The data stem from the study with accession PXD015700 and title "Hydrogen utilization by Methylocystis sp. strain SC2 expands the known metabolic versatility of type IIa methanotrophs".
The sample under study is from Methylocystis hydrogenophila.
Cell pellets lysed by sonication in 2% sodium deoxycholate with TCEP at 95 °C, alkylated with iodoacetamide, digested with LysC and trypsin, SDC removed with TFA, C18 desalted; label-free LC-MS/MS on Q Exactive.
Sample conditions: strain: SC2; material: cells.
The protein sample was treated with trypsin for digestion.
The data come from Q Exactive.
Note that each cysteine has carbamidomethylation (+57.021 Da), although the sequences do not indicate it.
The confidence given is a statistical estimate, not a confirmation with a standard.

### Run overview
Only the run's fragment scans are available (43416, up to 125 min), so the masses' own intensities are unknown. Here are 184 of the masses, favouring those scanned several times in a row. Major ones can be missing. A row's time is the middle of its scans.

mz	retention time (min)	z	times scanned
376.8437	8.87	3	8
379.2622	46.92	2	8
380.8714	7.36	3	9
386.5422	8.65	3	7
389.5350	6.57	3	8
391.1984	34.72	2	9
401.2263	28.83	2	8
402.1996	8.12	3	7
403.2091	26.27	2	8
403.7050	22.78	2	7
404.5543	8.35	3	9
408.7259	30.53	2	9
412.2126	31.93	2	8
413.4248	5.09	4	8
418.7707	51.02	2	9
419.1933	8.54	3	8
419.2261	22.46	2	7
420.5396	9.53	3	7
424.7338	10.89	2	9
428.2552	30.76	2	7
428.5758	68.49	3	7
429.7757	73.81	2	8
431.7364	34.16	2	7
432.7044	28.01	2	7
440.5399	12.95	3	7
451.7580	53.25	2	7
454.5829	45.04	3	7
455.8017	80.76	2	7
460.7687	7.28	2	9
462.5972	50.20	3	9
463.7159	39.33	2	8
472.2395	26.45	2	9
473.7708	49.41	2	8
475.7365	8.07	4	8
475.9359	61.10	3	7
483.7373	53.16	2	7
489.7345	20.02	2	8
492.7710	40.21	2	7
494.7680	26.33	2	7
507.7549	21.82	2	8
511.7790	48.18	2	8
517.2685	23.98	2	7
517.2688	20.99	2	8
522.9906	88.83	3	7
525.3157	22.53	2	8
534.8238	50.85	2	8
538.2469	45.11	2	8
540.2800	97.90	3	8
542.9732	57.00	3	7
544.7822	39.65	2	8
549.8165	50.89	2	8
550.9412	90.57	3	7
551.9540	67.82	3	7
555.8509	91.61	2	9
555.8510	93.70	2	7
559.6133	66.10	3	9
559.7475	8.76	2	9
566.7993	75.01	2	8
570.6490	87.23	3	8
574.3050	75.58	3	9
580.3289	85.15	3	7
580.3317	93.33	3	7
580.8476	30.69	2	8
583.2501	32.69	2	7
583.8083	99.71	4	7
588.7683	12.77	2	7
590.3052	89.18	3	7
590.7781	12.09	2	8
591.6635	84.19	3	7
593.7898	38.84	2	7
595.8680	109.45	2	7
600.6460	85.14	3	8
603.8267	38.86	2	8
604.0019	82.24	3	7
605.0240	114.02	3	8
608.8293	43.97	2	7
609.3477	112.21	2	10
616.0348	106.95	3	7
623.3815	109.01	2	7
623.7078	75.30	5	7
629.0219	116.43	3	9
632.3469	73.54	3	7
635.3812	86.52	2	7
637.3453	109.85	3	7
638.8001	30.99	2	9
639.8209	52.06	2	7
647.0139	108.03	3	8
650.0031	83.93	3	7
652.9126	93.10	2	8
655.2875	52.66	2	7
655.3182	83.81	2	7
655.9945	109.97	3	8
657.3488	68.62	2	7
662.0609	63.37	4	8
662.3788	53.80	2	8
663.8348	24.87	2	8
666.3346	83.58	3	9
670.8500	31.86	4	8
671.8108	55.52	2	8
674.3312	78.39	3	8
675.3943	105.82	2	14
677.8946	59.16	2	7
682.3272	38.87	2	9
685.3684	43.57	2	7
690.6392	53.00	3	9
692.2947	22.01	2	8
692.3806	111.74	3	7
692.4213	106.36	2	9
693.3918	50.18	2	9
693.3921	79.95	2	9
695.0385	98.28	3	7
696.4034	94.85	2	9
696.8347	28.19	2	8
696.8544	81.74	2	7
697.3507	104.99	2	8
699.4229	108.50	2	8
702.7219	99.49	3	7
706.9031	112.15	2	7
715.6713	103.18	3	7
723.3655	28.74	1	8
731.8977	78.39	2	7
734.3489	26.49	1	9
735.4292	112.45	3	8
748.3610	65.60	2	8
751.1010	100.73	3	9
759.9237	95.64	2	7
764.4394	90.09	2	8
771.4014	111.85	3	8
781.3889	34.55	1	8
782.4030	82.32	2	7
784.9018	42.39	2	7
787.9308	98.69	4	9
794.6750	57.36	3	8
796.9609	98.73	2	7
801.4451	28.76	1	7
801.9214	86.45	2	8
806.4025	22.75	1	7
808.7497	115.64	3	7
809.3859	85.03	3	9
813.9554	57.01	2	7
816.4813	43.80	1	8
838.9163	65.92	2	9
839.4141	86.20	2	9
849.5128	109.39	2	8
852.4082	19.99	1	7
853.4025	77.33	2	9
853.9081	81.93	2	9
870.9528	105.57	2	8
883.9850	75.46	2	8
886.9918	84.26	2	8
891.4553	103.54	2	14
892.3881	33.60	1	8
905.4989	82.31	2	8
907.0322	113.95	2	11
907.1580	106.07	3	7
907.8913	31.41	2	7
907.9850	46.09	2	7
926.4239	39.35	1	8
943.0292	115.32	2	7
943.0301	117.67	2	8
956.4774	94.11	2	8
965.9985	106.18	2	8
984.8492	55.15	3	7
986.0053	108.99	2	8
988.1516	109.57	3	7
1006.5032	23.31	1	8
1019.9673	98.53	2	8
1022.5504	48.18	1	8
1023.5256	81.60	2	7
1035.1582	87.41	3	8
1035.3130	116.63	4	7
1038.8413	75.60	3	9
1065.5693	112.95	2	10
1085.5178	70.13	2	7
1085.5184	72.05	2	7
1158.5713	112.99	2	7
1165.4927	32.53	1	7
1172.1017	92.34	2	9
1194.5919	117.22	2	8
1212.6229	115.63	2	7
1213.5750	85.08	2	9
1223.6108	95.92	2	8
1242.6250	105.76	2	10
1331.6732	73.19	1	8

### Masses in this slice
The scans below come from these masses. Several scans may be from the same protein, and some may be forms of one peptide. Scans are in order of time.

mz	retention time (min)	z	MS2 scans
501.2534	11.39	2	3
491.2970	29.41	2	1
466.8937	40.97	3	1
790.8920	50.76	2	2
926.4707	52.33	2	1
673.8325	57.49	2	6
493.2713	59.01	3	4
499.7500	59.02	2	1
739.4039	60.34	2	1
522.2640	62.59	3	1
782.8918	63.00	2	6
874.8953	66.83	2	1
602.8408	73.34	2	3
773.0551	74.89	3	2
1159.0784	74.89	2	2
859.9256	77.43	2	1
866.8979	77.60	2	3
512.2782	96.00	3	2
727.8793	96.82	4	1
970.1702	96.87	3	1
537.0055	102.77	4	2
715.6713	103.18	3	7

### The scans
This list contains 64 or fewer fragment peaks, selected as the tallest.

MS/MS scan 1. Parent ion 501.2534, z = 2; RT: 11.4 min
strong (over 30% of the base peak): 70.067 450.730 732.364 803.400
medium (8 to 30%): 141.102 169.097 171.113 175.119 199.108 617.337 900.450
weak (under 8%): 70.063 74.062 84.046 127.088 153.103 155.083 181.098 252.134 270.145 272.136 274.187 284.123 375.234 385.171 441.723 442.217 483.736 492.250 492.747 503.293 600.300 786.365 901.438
Putative peptide: TPADNQTVR
Posterior probability: 99%
Matched peaks: 450.730 (y(8)^2+), 803.400 (y(7)), 70.067 (imm(P)), 732.364 (y(6)), 171.113 (a(2)), 617.337 (y(5)), 199.108 (b(2)), 175.119 (y(1)), 900.450 (y(8)), 169.097 (internal-PA), 141.102 (internal-PA-CO), 442.217 (y(8)-NH3^2+), 492.747 (prec-H2O^2+ 13C), 503.293 (y(4)), 492.250 (prec-H2O^2+), 375.234 (y(3)), 270.145 (b(3)), 385.171 (b(4)), 441.723 (y(8)-H2O^2+), 284.123 (internal-PAD), 252.134 (b(3)-H2O), 274.187 (y(2)), 181.098 (b(2)-H2O)

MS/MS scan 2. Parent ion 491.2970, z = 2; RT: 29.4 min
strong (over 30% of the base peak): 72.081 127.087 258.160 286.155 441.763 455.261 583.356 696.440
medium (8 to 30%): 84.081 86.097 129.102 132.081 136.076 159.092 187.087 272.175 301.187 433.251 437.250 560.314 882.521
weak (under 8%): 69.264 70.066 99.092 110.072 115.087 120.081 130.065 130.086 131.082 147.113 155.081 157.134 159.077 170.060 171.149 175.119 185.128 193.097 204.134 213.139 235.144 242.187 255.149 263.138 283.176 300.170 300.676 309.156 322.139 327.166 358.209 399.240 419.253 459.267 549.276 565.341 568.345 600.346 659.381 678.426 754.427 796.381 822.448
Putative peptide: VWIKPGPGK
Posterior probability: 99%
Matched peaks: 455.261 (y(5)), 696.440 (y(7)), 127.087 (internal-PG-CO), 72.081 (imm(V)), 286.155 (b(2)), 258.160 (a(2)), 583.356 (y(6)), 441.763 (y(8)^2+), 882.521 (y(8)), 86.097 (imm(L/I)), 129.102 (y(1)-H2O), 159.092 (imm(W)), 272.175 (internal-WI-CO), 433.251 (y(8)-NH3^2+), 301.187 (y(3)), 84.081 (imm(K-NH3)), 147.113 (y(1)), 358.209 (y(4)), 70.066 (imm(P)), 242.187 (internal-IK), 204.134 (y(2)), 283.176 (y(3)-H2O), 130.086 (y(1)-NH3), 300.170 (internal-WI), 309.156 (internal-PGPG), 399.240 (b(3)), 155.081 (internal-PG)
Further peaks fit a co-eluting peptide: SAYVTVNAR [z=2] - 159.077 (b(2)), 175.119 (y(1)), 322.139 (b(3)), 459.267 (y(4)), 560.314 (y(5)), 659.381 (y(6)), 822.448 (y(7))

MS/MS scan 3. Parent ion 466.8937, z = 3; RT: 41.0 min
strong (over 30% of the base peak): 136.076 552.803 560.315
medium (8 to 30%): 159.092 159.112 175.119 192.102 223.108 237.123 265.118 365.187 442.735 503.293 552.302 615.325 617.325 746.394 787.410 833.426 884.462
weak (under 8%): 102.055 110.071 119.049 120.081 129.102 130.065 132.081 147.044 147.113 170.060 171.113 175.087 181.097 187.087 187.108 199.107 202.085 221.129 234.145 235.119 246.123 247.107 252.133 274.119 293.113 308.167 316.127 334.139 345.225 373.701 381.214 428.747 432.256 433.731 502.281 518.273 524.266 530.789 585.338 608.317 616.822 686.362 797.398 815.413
Putative peptide: YTSYPTAPHFSK
Posterior probability: 99%
Matched peaks: 136.076 (imm(Y)), 442.735 (y(8)^2+), 884.462 (y(8)), 237.123 (a(2)), 265.118 (b(2)), 615.325 (y(5)), 787.410 (y(7)), 686.362 (y(6)), 334.139 (b(3)-H2O), 171.113 (internal-PT-CO), 235.119 (internal-PH), 129.102 (y(1)-H2O), 247.107 (b(2)-H2O), 199.107 (internal-PT), 381.214 (y(3)), 120.081 (imm(F)), 110.071 (imm(H)), 147.113 (y(1)), 181.097 (internal-PT-H2O), 518.273 (y(4)), 433.731 (y(8)-H2O^2+), 308.167 (y(5)^2+), 234.145 (y(2)), 524.266 (y(9)^2+)

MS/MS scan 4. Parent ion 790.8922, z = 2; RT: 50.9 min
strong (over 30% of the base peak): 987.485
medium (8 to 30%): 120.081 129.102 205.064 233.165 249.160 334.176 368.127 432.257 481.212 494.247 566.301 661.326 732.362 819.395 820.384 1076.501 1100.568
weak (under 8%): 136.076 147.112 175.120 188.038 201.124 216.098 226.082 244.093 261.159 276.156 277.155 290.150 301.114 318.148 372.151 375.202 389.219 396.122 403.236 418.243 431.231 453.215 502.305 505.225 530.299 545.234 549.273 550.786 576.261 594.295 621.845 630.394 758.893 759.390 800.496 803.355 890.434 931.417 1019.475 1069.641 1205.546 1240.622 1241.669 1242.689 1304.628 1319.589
Putative peptide: LYGM[Oxidation]LPASAGGDASVR
Posterior probability: 99%
Matched peaks: 987.485 (y(11)), 481.212 (b(4)), 566.301 (a(5)), 334.176 (b(3)), 205.064 (internal-GM[Oxidation]), 1100.568 (y(12)), 494.247 (y(11)^2+), 819.395 (y(9)), 368.127 (internal-YGM[Oxidation]), 661.326 (y(7)), 432.257 (y(4)), 249.160 (a(2)), 732.362 (y(8)), 318.148 (internal-GM[Oxidation]L), 136.076 (imm(Y)), 530.299 (b(5)-CH4SO), 890.434 (y(10)), 244.093 (internal-GDA), 1304.628 (y(14)), 594.295 (b(5)), 759.390 (prec-CH4SO^2+ 13C), 758.893 (prec-CH4SO^2+), 301.114 (internal-AGGD), 175.120 (y(1)), 277.155 (b(2)), 550.786 (y(12)^2+), 453.215 (a(4)), 1240.622 (y(14)-CH4SO), 216.098 (internal-SAG)

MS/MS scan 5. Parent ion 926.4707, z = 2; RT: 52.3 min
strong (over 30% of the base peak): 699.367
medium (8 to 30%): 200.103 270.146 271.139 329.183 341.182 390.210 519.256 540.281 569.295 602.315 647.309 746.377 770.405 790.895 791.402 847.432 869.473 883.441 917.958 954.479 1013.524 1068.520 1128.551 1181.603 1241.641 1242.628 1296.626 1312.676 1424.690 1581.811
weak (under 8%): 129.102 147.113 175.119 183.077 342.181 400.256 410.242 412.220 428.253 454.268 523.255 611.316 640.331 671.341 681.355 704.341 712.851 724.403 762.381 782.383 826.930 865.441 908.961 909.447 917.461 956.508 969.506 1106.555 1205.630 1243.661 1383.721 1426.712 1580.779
Putative peptide: ASLGVQDLNAHVQEASGR
Posterior probability: 99%
Matched peaks: 883.441 (y(8)), 1424.690 (y(13)), 917.958 (prec-NH3^2+), 1068.520 (y(10)), 954.479 (y(9)), 647.309 (y(6)), 1296.626 (y(12)), 1181.603 (y(11)), 746.377 (y(7)), 329.183 (b(4)), 790.895 (y(15)^2+), 847.432 (y(16)^2+), 390.210 (y(4)), 519.256 (y(5)), 917.461 (prec-H2O^2+), 712.851 (y(13)^2+), 782.383 (y(15)-NH3^2+), 1106.555 (b(11)), 704.341 (y(13)-NH3^2+), 762.381 (y(14)^2+), 400.256 (a(5)), 865.441 (y(8)-H2O), 175.119 (y(1)), 410.242 (b(5)-H2O), 671.341 (b(7)), 428.253 (b(5)), 1205.630 (b(12)), 1580.779 (y(15)), 969.506 (b(10))

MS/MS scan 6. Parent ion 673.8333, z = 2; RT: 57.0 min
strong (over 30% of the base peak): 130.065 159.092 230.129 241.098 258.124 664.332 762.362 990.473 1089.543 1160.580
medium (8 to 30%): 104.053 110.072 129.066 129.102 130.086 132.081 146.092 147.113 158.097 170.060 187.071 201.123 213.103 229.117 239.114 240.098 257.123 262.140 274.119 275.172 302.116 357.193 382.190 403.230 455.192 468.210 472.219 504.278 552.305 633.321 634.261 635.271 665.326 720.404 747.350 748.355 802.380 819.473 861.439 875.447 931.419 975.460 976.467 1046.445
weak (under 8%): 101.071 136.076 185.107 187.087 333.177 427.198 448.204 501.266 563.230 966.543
Putative peptide: WAVDIEETQGAK
Posterior probability: 99%
Matched peaks: 258.124 (b(2)), 1089.543 (y(10)), 159.092 (imm(W)), 990.473 (y(9)), 230.129 (a(2)), 762.362 (y(7)), 1160.580 (y(11)), 875.447 (y(8)), 129.102 (y(1)-H2O), 147.113 (y(1)), 504.278 (y(5)), 633.321 (y(6)), 229.117 (internal-DI), 257.123 (internal-QGA), 275.172 (y(3)), 130.086 (y(1)-NH3), 129.066 (internal-GA), 403.230 (y(4)), 201.123 (y(2)-NH3), 357.193 (b(3)), 665.326 (prec-NH3^2+), 472.219 (b(4)), 101.071 (imm(Q))

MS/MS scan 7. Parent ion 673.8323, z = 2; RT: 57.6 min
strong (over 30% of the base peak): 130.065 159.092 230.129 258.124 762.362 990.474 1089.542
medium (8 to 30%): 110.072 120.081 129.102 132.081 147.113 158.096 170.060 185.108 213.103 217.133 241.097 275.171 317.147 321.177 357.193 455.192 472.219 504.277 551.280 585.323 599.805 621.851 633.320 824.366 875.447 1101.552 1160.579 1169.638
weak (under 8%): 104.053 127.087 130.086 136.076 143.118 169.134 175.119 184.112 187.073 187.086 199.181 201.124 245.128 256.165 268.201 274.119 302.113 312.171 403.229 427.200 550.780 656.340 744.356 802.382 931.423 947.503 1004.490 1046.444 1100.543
The same precursor as scan 6. The peaks in common include scan 6's y(4), y(5), y(6), y(7), y(8), y(9), y(10) and y(11).
Putative peptide: WAVDIEETQGAK
Posterior probability: 99%
Matched peaks: 258.124 (b(2)), 990.474 (y(9)), 1089.542 (y(10)), 159.092 (imm(W)), 230.129 (a(2)), 762.362 (y(7)), 1160.579 (y(11)), 875.447 (y(8)), 129.102 (y(1)-H2O), 504.277 (y(5)), 633.320 (y(6)), 147.113 (y(1)), 472.219 (b(4)), 275.171 (y(3)), 357.193 (b(3)), 130.086 (y(1)-NH3), 403.229 (y(4)), 744.356 (y(7)-H2O), 201.124 (y(2)-NH3)

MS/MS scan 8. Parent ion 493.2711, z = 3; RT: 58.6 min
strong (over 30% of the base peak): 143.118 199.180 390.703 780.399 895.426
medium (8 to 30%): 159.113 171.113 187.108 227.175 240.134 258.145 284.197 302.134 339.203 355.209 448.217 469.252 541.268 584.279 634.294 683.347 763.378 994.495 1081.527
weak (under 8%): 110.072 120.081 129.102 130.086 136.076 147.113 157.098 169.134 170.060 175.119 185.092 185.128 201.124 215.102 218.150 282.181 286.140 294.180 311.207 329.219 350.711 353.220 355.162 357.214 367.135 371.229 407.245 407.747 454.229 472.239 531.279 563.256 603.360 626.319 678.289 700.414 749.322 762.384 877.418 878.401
Putative peptide: IIGLSVDPVDNHAK
Posterior probability: 99%
Matched peaks: 199.180 (a(2)), 780.399 (y(7)), 895.426 (y(8)), 143.118 (internal-IG-CO), 390.703 (y(7)^2+), 258.145 (internal-GLS), 159.113 (internal-SV-CO), 171.113 (internal-IG), 302.134 (internal-SVD), 240.134 (internal-GLS-H2O), 227.175 (b(2)), 584.279 (y(5)), 1081.527 (y(10)), 187.108 (internal-SV), 469.252 (y(4)), 284.197 (b(3)), 448.217 (y(8)^2+), 683.347 (y(6)), 763.378 (y(7)-NH3), 994.495 (y(9)), 541.268 (y(10)^2+), 634.294 (internal-PVDNHA), 355.209 (y(3)), 129.102 (y(1)-H2O), 147.113 (y(1)), 563.256 (internal-PVDNH), 218.150 (y(2)), 110.072 (imm(H)), 201.124 (y(2)-NH3), 762.384 (y(7)-H2O), 626.319 (y(12)^2+), 878.401 (y(8)-NH3), 877.418 (y(8)-H2O), 130.086 (y(1)-NH3), 215.102 (internal-VD), 357.214 (internal-GLSV), 367.135 (internal-DNH), 371.229 (internal-IGLS)

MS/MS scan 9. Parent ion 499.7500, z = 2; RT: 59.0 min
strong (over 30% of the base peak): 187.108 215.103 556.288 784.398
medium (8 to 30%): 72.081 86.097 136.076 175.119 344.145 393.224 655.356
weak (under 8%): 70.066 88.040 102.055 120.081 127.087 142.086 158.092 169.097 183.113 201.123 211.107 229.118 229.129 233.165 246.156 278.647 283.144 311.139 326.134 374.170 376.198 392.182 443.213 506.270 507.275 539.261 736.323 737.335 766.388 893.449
Putative peptide: DVEVYFAR
Posterior probability: 99%
Matched peaks: 187.108 (a(2)), 784.398 (y(6)), 556.288 (y(4)), 215.103 (b(2)), 655.356 (y(5)), 344.145 (b(3)), 393.224 (y(3)), 72.081 (imm(V)), 175.119 (y(1)), 136.076 (imm(Y)), 246.156 (y(2)), 120.081 (imm(F)), 201.123 (internal-VE-CO), 102.055 (imm(E)), 766.388 (y(6)-H2O), 278.647 (y(4)^2+), 539.261 (y(4)-NH3), 376.198 (y(3)-NH3), 229.118 (internal-VE), 88.040 (a(1)), 229.129 (y(2)-NH3), 158.092 (y(1)-NH3), 443.213 (b(4)), 283.144 (internal-YF-CO), 311.139 (internal-YF), 392.182 (internal-EVY), 374.170 (internal-EVY-H2O), 211.107 (internal-VE-H2O), 326.134 (b(3)-H2O)

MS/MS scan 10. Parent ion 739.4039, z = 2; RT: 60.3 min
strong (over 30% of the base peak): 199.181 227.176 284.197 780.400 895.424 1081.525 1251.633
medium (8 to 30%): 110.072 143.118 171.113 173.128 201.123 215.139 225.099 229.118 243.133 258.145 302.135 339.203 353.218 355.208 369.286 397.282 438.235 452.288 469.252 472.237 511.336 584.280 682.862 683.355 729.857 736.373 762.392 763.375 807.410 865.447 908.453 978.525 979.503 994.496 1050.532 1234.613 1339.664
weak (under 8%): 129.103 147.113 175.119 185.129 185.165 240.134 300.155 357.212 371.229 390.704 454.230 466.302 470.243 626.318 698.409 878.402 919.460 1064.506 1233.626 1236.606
The same neutral mass as scan 8, in a different charge state, but 2 min later. The peaks in common include that scan's y(4), y(5), y(7), y(7)^2+, y(8), y(9), y(10) and y(12)^2+.
Putative peptide: IIGLSVDPVDNHAK
Posterior probability: 99%
Matched peaks: 780.400 (y(7)), 199.181 (a(2)), 284.197 (b(3)), 1081.525 (y(10)), 1251.633 (y(12)), 895.424 (y(8)), 227.176 (b(2)), 469.252 (y(4)), 584.280 (y(5)), 110.072 (imm(H)), 369.286 (a(4)), 994.496 (y(9)), 201.123 (y(2)-NH3), 258.145 (internal-GLS), 763.375 (y(7)-NH3), 355.208 (y(3)), 143.118 (internal-IG-CO), 302.135 (internal-SVD), 1234.613 (y(12)-NH3), 682.862 (y(13)^2+), 397.282 (b(4)), 762.392 (y(7)-H2O), 171.113 (internal-IG), 1064.506 (y(10)-NH3), 371.229 (internal-IGLS), 878.402 (y(8)-NH3), 698.409 (b(7)), 626.318 (y(12)^2+), 129.103 (y(1)-H2O), 466.302 (b(5)-H2O), 390.704 (y(7)^2+), 240.134 (internal-GLS-H2O), 147.113 (y(1)), 1233.626 (y(12)-H2O), 357.212 (internal-GLSV)
Further peaks fit a co-eluting peptide: IEEELGDAAIYAGK [z=2] - 243.133 (b(2)), 438.235 (y(4)), 865.447 (y(9)), 978.525 (y(10)), 1236.606 (y(12))

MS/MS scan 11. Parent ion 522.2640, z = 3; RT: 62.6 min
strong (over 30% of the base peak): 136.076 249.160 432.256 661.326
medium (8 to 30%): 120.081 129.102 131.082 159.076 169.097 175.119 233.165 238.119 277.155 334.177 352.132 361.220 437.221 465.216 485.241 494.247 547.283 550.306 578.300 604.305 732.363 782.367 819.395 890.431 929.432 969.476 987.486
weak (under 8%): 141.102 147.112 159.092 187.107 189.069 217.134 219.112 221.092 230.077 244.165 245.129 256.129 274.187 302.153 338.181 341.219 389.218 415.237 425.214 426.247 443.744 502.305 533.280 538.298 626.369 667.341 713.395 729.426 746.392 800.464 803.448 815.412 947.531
Compared with scan 4, this peptide measures about 16.00 Da lighter. Recurring here: that scan's y(1), y(4), y(7), y(8), y(9), y(10), y(11) and y(11)^2+. Shifted by that mass: scan 4's b(4) to 465.216, b(5) to 578.300.
Putative peptide: LYGMLPASAGGDASVR
Posterior probability: 99%
Matched peaks: 661.326 (y(7)), 432.256 (y(4)), 136.076 (imm(Y)), 249.160 (a(2)), 604.305 (y(6)), 819.395 (y(9)), 732.363 (y(8)), 578.300 (b(5)), 238.119 (internal-PAS-H2O), 175.119 (y(1)), 987.486 (y(11)), 465.216 (b(4)), 334.177 (b(3)), 485.241 (y(11)-H2O^2+), 547.283 (y(5)), 131.082 (internal-AS-CO), 361.220 (y(3)), 494.247 (y(11)^2+), 352.132 (internal-YGM), 550.306 (a(5)), 890.431 (y(10)), 169.097 (internal-PA), 277.155 (b(2)), 969.476 (y(11)-H2O), 159.076 (internal-AS), 437.221 (a(4)), 302.153 (internal-GML), 189.069 (internal-GM), 141.102 (internal-PA-CO), 256.129 (internal-PAS), 746.392 (b(7)), 274.187 (y(2)), 815.412 (b(8)-H2O), 230.077 (internal-GGD), 187.107 (internal-SV), 221.092 (internal-YG)
Further peaks fit a co-eluting peptide: LFDELSYR [z=2] - 338.181 (y(2)), 425.214 (y(3)), 538.298 (y(4)), 667.341 (y(5)), 782.367 (y(6)), 929.432 (y(7))

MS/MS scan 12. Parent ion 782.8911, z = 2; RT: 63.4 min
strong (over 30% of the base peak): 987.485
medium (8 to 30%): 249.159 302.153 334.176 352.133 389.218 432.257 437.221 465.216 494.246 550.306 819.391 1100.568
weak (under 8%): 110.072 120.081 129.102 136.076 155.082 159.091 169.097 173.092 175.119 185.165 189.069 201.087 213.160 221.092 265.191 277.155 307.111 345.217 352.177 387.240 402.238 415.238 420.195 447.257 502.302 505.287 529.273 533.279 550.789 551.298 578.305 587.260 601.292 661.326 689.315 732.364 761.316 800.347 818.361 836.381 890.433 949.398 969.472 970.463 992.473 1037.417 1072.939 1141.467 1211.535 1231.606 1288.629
The same neutral mass as scan 11, at another charge. The peaks in common include that scan's y(1), y(4), y(7), y(8), y(9), y(10), y(11) and y(11)^2+.
Putative peptide: LYGMLPASAGGDASVR
Posterior probability: 99%
Matched peaks: 987.485 (y(11)), 334.176 (b(3)), 432.257 (y(4)), 494.246 (y(11)^2+), 465.216 (b(4)), 352.133 (internal-YGM), 437.221 (a(4)), 819.391 (y(9)), 1100.568 (y(12)), 249.159 (a(2)), 302.153 (internal-GML), 550.306 (a(5)), 136.076 (imm(Y)), 661.326 (y(7)), 1288.629 (y(14)), 890.433 (y(10)), 277.155 (b(2)), 732.364 (y(8)), 175.119 (y(1)), 550.789 (y(12)^2+), 578.305 (b(5)), 189.069 (internal-GM), 969.472 (y(11)-H2O), 169.097 (internal-PA), 221.092 (internal-YG), 970.463 (y(11)-NH3), 529.273 (y(5)-H2O), 1231.606 (y(13))

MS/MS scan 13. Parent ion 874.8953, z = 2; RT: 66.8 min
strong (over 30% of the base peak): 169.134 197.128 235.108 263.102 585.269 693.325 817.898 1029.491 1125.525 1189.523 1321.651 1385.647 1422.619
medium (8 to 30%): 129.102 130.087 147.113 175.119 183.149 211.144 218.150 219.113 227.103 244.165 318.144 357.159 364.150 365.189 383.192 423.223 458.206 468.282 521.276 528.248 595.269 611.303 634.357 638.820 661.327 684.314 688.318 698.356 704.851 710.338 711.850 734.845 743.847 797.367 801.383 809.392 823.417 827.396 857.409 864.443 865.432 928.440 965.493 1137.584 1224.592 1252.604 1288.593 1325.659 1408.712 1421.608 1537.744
Putative peptide: DFTPVCTTELGYM[Oxidation]AK
Posterior probability: 99%
Matched peaks: 693.325 (y(12)^2+), 235.108 (a(2)), 1189.523 (y(10)), 263.102 (b(2)), 1385.647 (y(12)), 169.134 (internal-PV-CO), 1029.491 (y(9)), 585.269 (y(5)), 1321.651 (y(12)-CH4SO), 197.128 (internal-PV), 1125.525 (y(10)-CH4SO), 698.356 (y(6)), 364.150 (b(3)), 357.159 (internal-PVC), 147.113 (y(1)), 743.847 (y(13)^2+), 928.440 (y(8)), 661.327 (y(12)-CH4SO^2+), 129.102 (y(1)-H2O), 365.189 (y(3)), 965.493 (y(9)-CH4SO), 827.396 (y(7)), 218.150 (y(2)), 521.276 (y(5)-CH4SO), 1288.593 (y(11)), 809.392 (y(7)-H2O), 734.845 (y(13)-H2O^2+), 458.206 (internal-TPVC), 595.269 (y(10)^2+), 1224.592 (y(11)-CH4SO), 864.443 (y(8)-CH4SO), 711.850 (y(13)-CH4SO^2+), 528.248 (y(4)), 684.314 (y(12)-H2O^2+), 634.357 (y(6)-CH4SO), 130.087 (y(1)-NH3)

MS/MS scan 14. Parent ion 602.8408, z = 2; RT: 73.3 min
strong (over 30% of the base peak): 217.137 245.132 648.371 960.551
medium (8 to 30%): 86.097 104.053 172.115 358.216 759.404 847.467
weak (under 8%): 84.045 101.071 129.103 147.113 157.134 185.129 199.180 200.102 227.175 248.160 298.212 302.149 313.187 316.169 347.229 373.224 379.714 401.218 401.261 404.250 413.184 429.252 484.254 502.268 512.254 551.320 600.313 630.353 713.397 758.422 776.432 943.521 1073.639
Putative peptide: MILAQPFGVTK
Posterior probability: 99%
Matched peaks: 217.137 (a(2)), 648.371 (y(6)), 245.132 (b(2)), 960.551 (y(9)), 847.467 (y(8)), 86.097 (imm(L/I)), 759.404 (y(7)-NH3), 358.216 (b(3)), 104.053 (imm(M)), 313.187 (internal-LAQ), 248.160 (y(2)), 404.250 (y(4)), 185.129 (internal-LA), 776.432 (y(7)), 101.071 (imm(Q)), 758.422 (y(7)-H2O), 401.218 (internal-PFGV), 379.714 (y(7)-H2O^2+), 157.134 (internal-LA-CO), 429.252 (b(4)), 302.149 (internal-PFG), 199.180 (internal-IL-CO), 1073.639 (y(10)), 502.268 (internal-PFGVT), 200.102 (internal-AQ), 551.320 (y(5)), 298.212 (internal-ILA), 147.113 (y(1)), 84.045 (imm(Q-NH3)), 129.103 (y(1)-H2O), 227.175 (internal-IL), 943.521 (y(9)-NH3), 347.229 (y(3))

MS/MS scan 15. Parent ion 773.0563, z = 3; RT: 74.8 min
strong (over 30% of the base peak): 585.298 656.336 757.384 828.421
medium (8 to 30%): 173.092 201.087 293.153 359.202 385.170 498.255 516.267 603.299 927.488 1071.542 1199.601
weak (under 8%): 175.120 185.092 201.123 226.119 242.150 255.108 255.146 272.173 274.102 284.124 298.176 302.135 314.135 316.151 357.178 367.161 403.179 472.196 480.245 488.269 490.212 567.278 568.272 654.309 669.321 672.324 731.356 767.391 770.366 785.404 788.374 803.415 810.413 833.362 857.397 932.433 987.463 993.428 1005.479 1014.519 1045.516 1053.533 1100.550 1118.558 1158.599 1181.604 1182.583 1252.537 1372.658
Putative peptide: AE[Methyl]STLSSLSDLQGSVATAPESPR
Posterior probability: 45%
Matched peaks: 585.298 (y(5)), 828.421 (y(8)), 757.384 (y(7)), 656.336 (y(6)), 1071.542 (y(11)), 927.488 (y(9)), 385.170 (b(4)-H2O), 359.202 (y(3)), 498.255 (b(5)-H2O), 293.153 (y(5)^2+), 516.267 (b(5)), 603.299 (b(6)), 173.092 (internal-AT), 1199.601 (y(12)), 1014.519 (y(10)), 1005.479 (b(10)), 810.413 (y(8)-H2O), 1053.533 (y(11)-H2O), 302.135 (b(3)), 785.404 (b(8)-H2O), 488.269 (a(5)), 403.179 (b(4)), 568.272 (y(5)-NH3), 272.173 (y(2)), 1372.658 (b(14)-H2O), 185.092 (internal-SP), 201.123 (internal-LS), 987.463 (b(10)-H2O), 672.324 (b(7)-H2O), 1182.583 (y(12)-NH3), 284.124 (b(3)-H2O), 175.120 (y(1)), 242.150 (internal-LQ), 1100.550 (b(11)-H2O), 803.415 (b(8)), 316.151 (internal-LSD), 357.178 (internal-DLQ), 314.135 (internal-PES), 1118.558 (b(11)), 255.146 (y(2)-NH3)

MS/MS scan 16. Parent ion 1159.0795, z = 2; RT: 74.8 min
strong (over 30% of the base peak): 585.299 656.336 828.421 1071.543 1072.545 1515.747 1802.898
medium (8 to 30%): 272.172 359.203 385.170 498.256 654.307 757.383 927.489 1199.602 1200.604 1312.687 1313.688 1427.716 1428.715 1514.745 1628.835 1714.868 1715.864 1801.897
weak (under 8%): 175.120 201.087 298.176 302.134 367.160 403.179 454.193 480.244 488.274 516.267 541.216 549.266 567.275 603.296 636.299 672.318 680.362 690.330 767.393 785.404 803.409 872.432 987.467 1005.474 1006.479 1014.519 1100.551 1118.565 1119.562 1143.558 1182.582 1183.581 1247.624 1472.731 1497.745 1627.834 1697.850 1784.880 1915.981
Putative peptide: AE[Methyl]STLSSLSDLQGSVATAPESPR
Posterior probability: 60%
Matched peaks: 585.299 (y(5)), 1072.545 (y(11) 13C), 1071.543 (y(11)), 656.336 (y(6)), 828.421 (y(8)), 1514.745 (y(15)), 1200.604 (y(12) 13C), 1199.602 (y(12)), 757.383 (y(7)), 1313.688 (y(13) 13C), 359.203 (y(3)), 272.172 (y(2)), 1312.687 (y(13)), 385.170 (b(4)-H2O), 1427.716 (y(14)), 927.489 (y(9)), 1801.897 (y(18)), 1714.868 (y(17)), 498.256 (b(5)-H2O), 1014.519 (y(10)), 785.404 (b(8)-H2O), 516.267 (b(5)), 1627.834 (y(16)), 603.296 (b(6)), 1183.581 (y(12)-NH3 13C), 672.318 (b(7)-H2O), 1182.582 (y(12)-NH3), 488.274 (a(5)), 1119.562 (b(11) 13C), 1784.880 (y(18)-NH3), 1006.479 (b(10) 13C), 1005.474 (b(10)), 1118.565 (b(11)), 1100.551 (b(11)-H2O), 403.179 (b(4)), 175.120 (y(1)), 803.409 (b(8)), 690.330 (b(7)), 872.432 (b(9)-H2O), 987.467 (b(10)-H2O), 302.134 (b(3))

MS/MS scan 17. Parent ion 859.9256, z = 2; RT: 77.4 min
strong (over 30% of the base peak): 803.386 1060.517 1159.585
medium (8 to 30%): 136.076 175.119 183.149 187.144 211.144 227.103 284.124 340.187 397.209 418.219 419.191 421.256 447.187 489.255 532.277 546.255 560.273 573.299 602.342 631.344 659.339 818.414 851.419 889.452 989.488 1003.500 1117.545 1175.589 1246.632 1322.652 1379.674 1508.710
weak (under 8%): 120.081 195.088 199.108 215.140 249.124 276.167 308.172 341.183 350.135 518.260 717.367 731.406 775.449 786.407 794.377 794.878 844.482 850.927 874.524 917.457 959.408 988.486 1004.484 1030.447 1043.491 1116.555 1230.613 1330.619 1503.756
Putative peptide: LPEGYVGNATDLAGWR
Posterior probability: 99%
Matched peaks: 1060.517 (y(10)), 803.386 (y(15)^2+), 1159.585 (y(11)), 1379.674 (y(13)), 447.187 (internal-PEGY), 532.277 (a(5)), 602.342 (y(5)), 1508.710 (y(14)), 1003.500 (y(9)), 889.452 (y(8)), 211.144 (b(2)), 227.103 (internal-PE), 560.273 (b(5)), 284.124 (internal-PEG), 818.414 (y(7)), 546.255 (internal-PEGYV), 631.344 (a(6)), 183.149 (a(2)), 175.119 (y(1)), 659.339 (b(6)), 1322.652 (y(12)), 851.419 (prec-NH3^2+), 340.187 (b(3)), 418.219 (y(3)), 397.209 (b(4)), 136.076 (imm(Y)), 489.255 (y(4)), 199.108 (internal-PE-CO), 717.367 (y(6)), 850.927 (prec-H2O^2+), 794.878 (y(15)-NH3^2+), 350.135 (internal-EGY), 794.377 (y(15)-H2O^2+), 1043.491 (y(10)-NH3)

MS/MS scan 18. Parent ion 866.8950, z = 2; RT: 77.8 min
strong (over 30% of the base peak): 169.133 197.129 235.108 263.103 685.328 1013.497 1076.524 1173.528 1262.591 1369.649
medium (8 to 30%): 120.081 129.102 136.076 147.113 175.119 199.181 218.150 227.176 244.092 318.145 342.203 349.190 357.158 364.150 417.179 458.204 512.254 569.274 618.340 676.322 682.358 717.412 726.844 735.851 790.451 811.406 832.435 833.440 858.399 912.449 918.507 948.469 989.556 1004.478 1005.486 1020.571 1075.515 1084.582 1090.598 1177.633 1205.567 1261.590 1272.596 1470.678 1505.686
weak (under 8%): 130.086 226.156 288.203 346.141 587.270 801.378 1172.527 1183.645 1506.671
Relative to scan 13, this peptide measures about 16.00 Da lighter. Recurring here: that scan's b(2), b(3), y(1) and y(2). Moved by the same mass: that scan's y(3) to 349.190, y(4) to 512.254, y(5) to 569.274, y(6) to 682.358, y(7) to 811.406.
Putative peptide: DFTPVCTTELGYMAK
Posterior probability: 99%
Matched peaks: 1173.528 (y(10)), 235.108 (a(2)), 685.328 (y(12)^2+), 1369.649 (y(12)), 169.133 (internal-PV-CO), 263.103 (b(2)), 1013.497 (y(9)), 197.129 (internal-PV), 569.274 (y(5)), 912.449 (y(8)), 682.358 (y(6)), 735.851 (y(13)^2+), 1272.596 (y(11)), 364.150 (b(3)), 357.158 (internal-PVC), 349.190 (y(3)), 147.113 (y(1)), 218.150 (y(2)), 120.081 (imm(F)), 129.102 (y(1)-H2O), 136.076 (imm(Y)), 726.844 (y(13)-H2O^2+), 512.254 (y(4)), 811.406 (y(7)), 458.204 (internal-TPVC), 676.322 (y(12)-H2O^2+), 346.141 (b(3)-H2O), 130.086 (y(1)-NH3), 587.270 (y(10)^2+)

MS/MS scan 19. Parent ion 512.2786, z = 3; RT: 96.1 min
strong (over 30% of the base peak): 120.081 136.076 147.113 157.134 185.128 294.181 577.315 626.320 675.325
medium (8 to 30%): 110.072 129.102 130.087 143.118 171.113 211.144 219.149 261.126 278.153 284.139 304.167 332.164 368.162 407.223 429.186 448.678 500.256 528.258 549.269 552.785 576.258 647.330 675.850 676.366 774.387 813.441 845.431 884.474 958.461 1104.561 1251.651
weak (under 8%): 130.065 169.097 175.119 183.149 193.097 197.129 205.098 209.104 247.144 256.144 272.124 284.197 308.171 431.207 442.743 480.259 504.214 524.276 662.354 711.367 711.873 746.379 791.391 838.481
Putative peptide: LAVFGYAHVPWFK
Posterior probability: 99%
Matched peaks: 577.315 (y(4)), 120.081 (imm(F)), 157.134 (a(2)), 185.128 (b(2)), 626.320 (y(10)^2+), 294.181 (y(2)), 147.113 (y(1)), 136.076 (imm(Y)), 219.149 (internal-VF-CO), 143.118 (internal-AV-CO), 552.785 (y(9)^2+), 129.102 (y(1)-H2O), 1104.561 (y(9)), 130.087 (y(1)-NH3), 813.441 (y(6)), 884.474 (y(7)), 110.072 (imm(H)), 171.113 (internal-AV), 284.139 (internal-PW), 675.850 (y(11)^2+), 304.167 (internal-VFG), 368.162 (internal-FGY), 429.186 (internal-GYAH), 407.223 (y(6)^2+), 197.129 (internal-VP), 284.197 (b(3)), 480.259 (y(3)), 524.276 (y(8)^2+), 431.207 (internal-PWF), 711.873 (y(12)^2+ 13C), 247.144 (internal-VF), 256.144 (internal-PW-CO), 308.171 (internal-AHV), 442.743 (y(7)^2+), 209.104 (internal-AH), 711.367 (y(12)^2+), 205.098 (internal-FG)

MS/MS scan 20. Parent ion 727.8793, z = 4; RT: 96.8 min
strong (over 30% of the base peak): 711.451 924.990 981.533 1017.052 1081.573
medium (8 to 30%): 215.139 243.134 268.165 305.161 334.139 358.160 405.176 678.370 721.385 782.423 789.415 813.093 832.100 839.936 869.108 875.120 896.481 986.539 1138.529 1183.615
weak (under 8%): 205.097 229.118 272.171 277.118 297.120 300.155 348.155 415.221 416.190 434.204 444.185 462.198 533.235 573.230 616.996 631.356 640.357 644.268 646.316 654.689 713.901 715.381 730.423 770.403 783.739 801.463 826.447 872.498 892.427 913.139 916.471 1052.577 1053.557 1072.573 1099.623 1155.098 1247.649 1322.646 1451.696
Putative peptide: ATLEGAGFEAIGLDHFARPEDPLAVAAR[Methyl]
Posterior probability: 70%
Other possibilities: ATLEGAGFEAIGLDHFARPED[Methyl]PLAVAAR, probability 5%
Matched peaks (best match): 924.990 (y(17)^2+), 711.451 (y(7)), 981.533 (y(18)^2+), 1017.052 (y(19)^2+), 1081.573 (y(20)^2+), 782.423 (y(14)^2+), 832.100 (y(24)^3+), 268.165 (b(3)-H2O), 215.139 (internal-TL), 789.415 (y(22)^3+), 839.936 (y(15)^2+), 243.134 (internal-LE), 896.481 (y(16)^2+), 721.385 (y(20)^3+), 405.176 (internal-AGFE), 1183.615 (y(22)^2+), 875.120 (y(25)^3+), 678.370 (y(19)^3+), 813.093 (y(23)^3+), 334.139 (internal-GFE), 654.689 (y(18)^3+), 205.097 (internal-GF), 300.155 (internal-LEG), 1155.098 (y(21)^2+), 616.996 (y(17)^3+), 770.403 (y(21)^3+), 1072.573 (y(20)-H2O^2+), 631.356 (y(12)-H2O^2+), 713.901 (y(13)^2+), 640.357 (y(12)^2+), 1052.577 (y(10)), 229.118 (internal-LD), 415.221 (b(4)), 277.118 (internal-FE), 916.471 (y(17)-NH3^2+), 1247.649 (y(24)^2+), 348.155 (internal-FEA)

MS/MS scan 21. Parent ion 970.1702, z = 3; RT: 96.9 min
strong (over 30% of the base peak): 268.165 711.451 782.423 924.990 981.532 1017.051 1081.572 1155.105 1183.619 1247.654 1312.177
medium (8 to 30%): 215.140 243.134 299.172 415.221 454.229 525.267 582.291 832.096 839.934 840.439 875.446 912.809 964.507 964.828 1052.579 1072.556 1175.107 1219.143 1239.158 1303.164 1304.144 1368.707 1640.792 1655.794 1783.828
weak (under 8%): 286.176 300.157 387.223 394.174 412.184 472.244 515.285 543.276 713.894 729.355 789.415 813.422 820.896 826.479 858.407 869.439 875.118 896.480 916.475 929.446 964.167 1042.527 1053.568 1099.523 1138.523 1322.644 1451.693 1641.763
Putative peptide: ATLEGAGFEAIGLDHFARPEDPLAVAAR[Methyl]
Posterior probability: 75%
Matched peaks: 1183.619 (y(22)^2+), 711.451 (y(7)), 1247.654 (y(24)^2+), 924.990 (y(17)^2+), 1081.572 (y(20)^2+), 782.423 (y(14)^2+), 1017.051 (y(19)^2+), 268.165 (b(3)-H2O), 1155.105 (y(21)^2+), 981.532 (y(18)^2+), 1312.177 (y(25)^2+), 1219.143 (y(23)^2+), 875.446 (y(25)^3+ 13C), 243.134 (internal-LE), 525.267 (b(6)-H2O), 964.507 (prec-H2O^3+ 13C), 840.439 (y(15)^2+ 13C), 1368.707 (y(26)^2+), 1303.164 (y(25)-H2O^2+), 454.229 (b(5)-H2O), 1175.107 (y(22)-NH3^2+), 912.809 (y(26)^3+), 1052.579 (y(10)), 839.934 (y(15)^2+), 415.221 (b(4)), 215.140 (internal-TL), 582.291 (b(7)-H2O), 875.118 (y(25)^3+), 729.355 (b(8)-H2O), 713.894 (y(13)^2+), 300.157 (internal-LEG), 1099.523 (b(21)^2+), 896.480 (y(16)^2+), 858.407 (b(9)-H2O), 929.446 (b(10)-H2O), 1042.527 (b(11)-H2O), 964.167 (prec-H2O^3+), 472.244 (b(5)), 826.479 (y(8)), 916.475 (y(17)-NH3^2+), 543.276 (b(6)), 515.285 (a(6)), 286.176 (b(3)), 387.223 (a(4))

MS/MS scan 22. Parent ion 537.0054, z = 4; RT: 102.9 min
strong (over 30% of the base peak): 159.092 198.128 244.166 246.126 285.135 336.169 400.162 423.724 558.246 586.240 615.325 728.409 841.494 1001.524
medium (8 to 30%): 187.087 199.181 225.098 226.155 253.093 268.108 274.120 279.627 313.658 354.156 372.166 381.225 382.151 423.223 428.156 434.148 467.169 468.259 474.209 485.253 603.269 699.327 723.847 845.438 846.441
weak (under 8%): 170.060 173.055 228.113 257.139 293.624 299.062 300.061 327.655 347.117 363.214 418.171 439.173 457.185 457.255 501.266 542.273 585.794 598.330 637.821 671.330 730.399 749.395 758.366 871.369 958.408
Putative peptide: FHDWIGDSWCILFSHPK
Posterior probability: 99%
Matched peaks: 400.162 (b(3)), 728.409 (y(6)), 159.092 (imm(W)), 615.325 (y(5)), 285.135 (b(2)), 1001.524 (y(8)), 586.240 (b(4)), 244.166 (y(2)), 841.494 (y(7)), 246.126 (internal-SW-CO), 558.246 (a(4)), 468.259 (y(4)), 274.120 (internal-SW), 382.151 (b(3)-H2O), 381.225 (y(3)), 253.093 (internal-HD), 372.166 (a(3)), 723.847 (y(12)^2+), 699.327 (b(5)), 485.253 (internal-LFSH), 226.155 (y(2)-H2O), 434.148 (internal-SWC), 225.098 (internal-SH), 257.139 (a(2)), 501.266 (y(8)^2+), 347.117 (internal-WC), 637.821 (y(10)^2+), 439.173 (internal-HDW), 958.408 (b(8)), 173.055 (internal-GD), 293.624 (b(4)^2+), 585.794 (y(9)-NH3^2+), 871.369 (b(7)), 671.330 (a(5)), 363.214 (y(3)-H2O)

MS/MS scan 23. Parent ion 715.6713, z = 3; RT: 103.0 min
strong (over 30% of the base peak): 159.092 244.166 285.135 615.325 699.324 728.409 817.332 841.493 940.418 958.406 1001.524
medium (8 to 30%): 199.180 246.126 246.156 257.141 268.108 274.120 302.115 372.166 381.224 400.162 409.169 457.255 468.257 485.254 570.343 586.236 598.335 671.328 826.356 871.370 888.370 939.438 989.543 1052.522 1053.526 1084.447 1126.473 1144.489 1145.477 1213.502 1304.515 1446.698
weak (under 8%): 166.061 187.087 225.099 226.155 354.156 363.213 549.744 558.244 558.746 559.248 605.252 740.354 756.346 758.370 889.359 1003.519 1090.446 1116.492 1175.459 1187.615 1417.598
The same neutral mass as scan 22, in a different charge state and at about the same time. The peaks in common include scan 22's b(8), y(2), y(3), y(4), y(5), y(6), y(7) and y(8).
Putative peptide: FHDWIGDSWCILFSHPK
Posterior probability: 99%
Matched peaks: 728.409 (y(6)), 159.092 (imm(W)), 615.325 (y(5)), 841.493 (y(7)), 1001.524 (y(8)), 244.166 (y(2)), 285.135 (b(2)), 958.406 (b(8)), 699.324 (b(5)), 400.162 (b(3)), 468.257 (y(4)), 871.370 (b(7)), 274.120 (internal-SW), 586.236 (b(4)), 381.224 (y(3)), 1304.515 (b(10)), 485.254 (internal-LFSH), 1144.489 (b(9)), 372.166 (a(3)), 302.115 (internal-DW), 257.141 (a(2)), 671.328 (a(5)), 1126.473 (b(9)-H2O), 1417.598 (b(11)), 226.155 (y(2)-H2O), 225.099 (internal-SH), 558.244 (a(4)), 1116.492 (a(9)), 756.346 (b(6)), 363.213 (y(3)-H2O)

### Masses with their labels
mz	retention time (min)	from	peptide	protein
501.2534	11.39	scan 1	TPADNQTVR	Peroxiredoxin (A0ABX6EE89)
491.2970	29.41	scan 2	VWIKPGPGK	rpsI
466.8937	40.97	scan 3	YTSYPTAPHFSK	hemN
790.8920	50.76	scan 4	LYGM[Oxidation]LPASAGGDASVR	Peroxiredoxin (A0ABX6EE89)
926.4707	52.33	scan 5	ASLGVQDLNAHVQEASGR	hemN
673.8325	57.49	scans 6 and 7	WAVDIEETQGAK	Peroxiredoxin (A0ABX6EE89)
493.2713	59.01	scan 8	IIGLSVDPVDNHAK	Peroxiredoxin (A0ABX6EE89)
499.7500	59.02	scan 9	DVEVYFAR	rpsI
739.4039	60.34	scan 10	IIGLSVDPVDNHAK	Peroxiredoxin (A0ABX6EE89)
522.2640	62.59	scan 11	LYGMLPASAGGDASVR	Peroxiredoxin (A0ABX6EE89)
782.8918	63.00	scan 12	LYGMLPASAGGDASVR	Peroxiredoxin (A0ABX6EE89)
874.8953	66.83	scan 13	DFTPVCTTELGYM[Oxidation]AK	Peroxiredoxin (A0ABX6EE89)
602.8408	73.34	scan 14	MILAQPFGVTK	rpsI
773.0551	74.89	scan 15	AE[Methyl]STLSSLSDLQGSVATAPESPR (only a guess)	rpsI, if the peptide is right
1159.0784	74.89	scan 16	AE[Methyl]STLSSLSDLQGSVATAPESPR (uncertain)	rpsI, if the peptide is right
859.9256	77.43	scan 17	LPEGYVGNATDLAGWR	hemN
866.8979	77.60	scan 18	DFTPVCTTELGYMAK	Peroxiredoxin (A0ABX6EE89)
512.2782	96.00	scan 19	LAVFGYAHVPWFK	hemN
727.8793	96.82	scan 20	ATLEGAGFEAIGLDHFARPEDPLAVAAR[Methyl] (uncertain)	hemN, if the peptide is right
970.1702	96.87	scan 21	ATLEGAGFEAIGLDHFARPEDPLAVAAR[Methyl] (uncertain)	hemN, if the peptide is right
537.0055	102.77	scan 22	FHDWIGDSWCILFSHPK	Peroxiredoxin (A0ABX6EE89)
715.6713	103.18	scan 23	FHDWIGDSWCILFSHPK	Peroxiredoxin (A0ABX6EE89)

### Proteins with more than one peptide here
- Scans 1, 4, 6, 7, 8, 10, 11, 12, 13, 18, 22 and 23: 6 peptides of Peroxiredoxin (F7D13_02415, A0ABX6EE89, Methylocystis rosea). These scans cover residues 23-54, 66-91 and 107-131 of its 219 residues.
- Scans 2, 9 and 14: 3 peptides of Small ribosomal subunit protein uS9 (rpsI, A0A3G8M594, Methylocystis rosea). These scans cover residues 48-56, 63-70 and 75-85 of its 159 residues. Scans 15 and 16 may belong here too.
- Scans 3, 5, 17 and 19: 4 peptides of Coproporphyrinogen-III oxidase (hemN, A0ABX6EEJ7, Methylocystis rosea). These scans cover residues 16-27, 161-178, 231-243 and 326-341 of its 448 residues. Scans 20 and 21 may belong here too.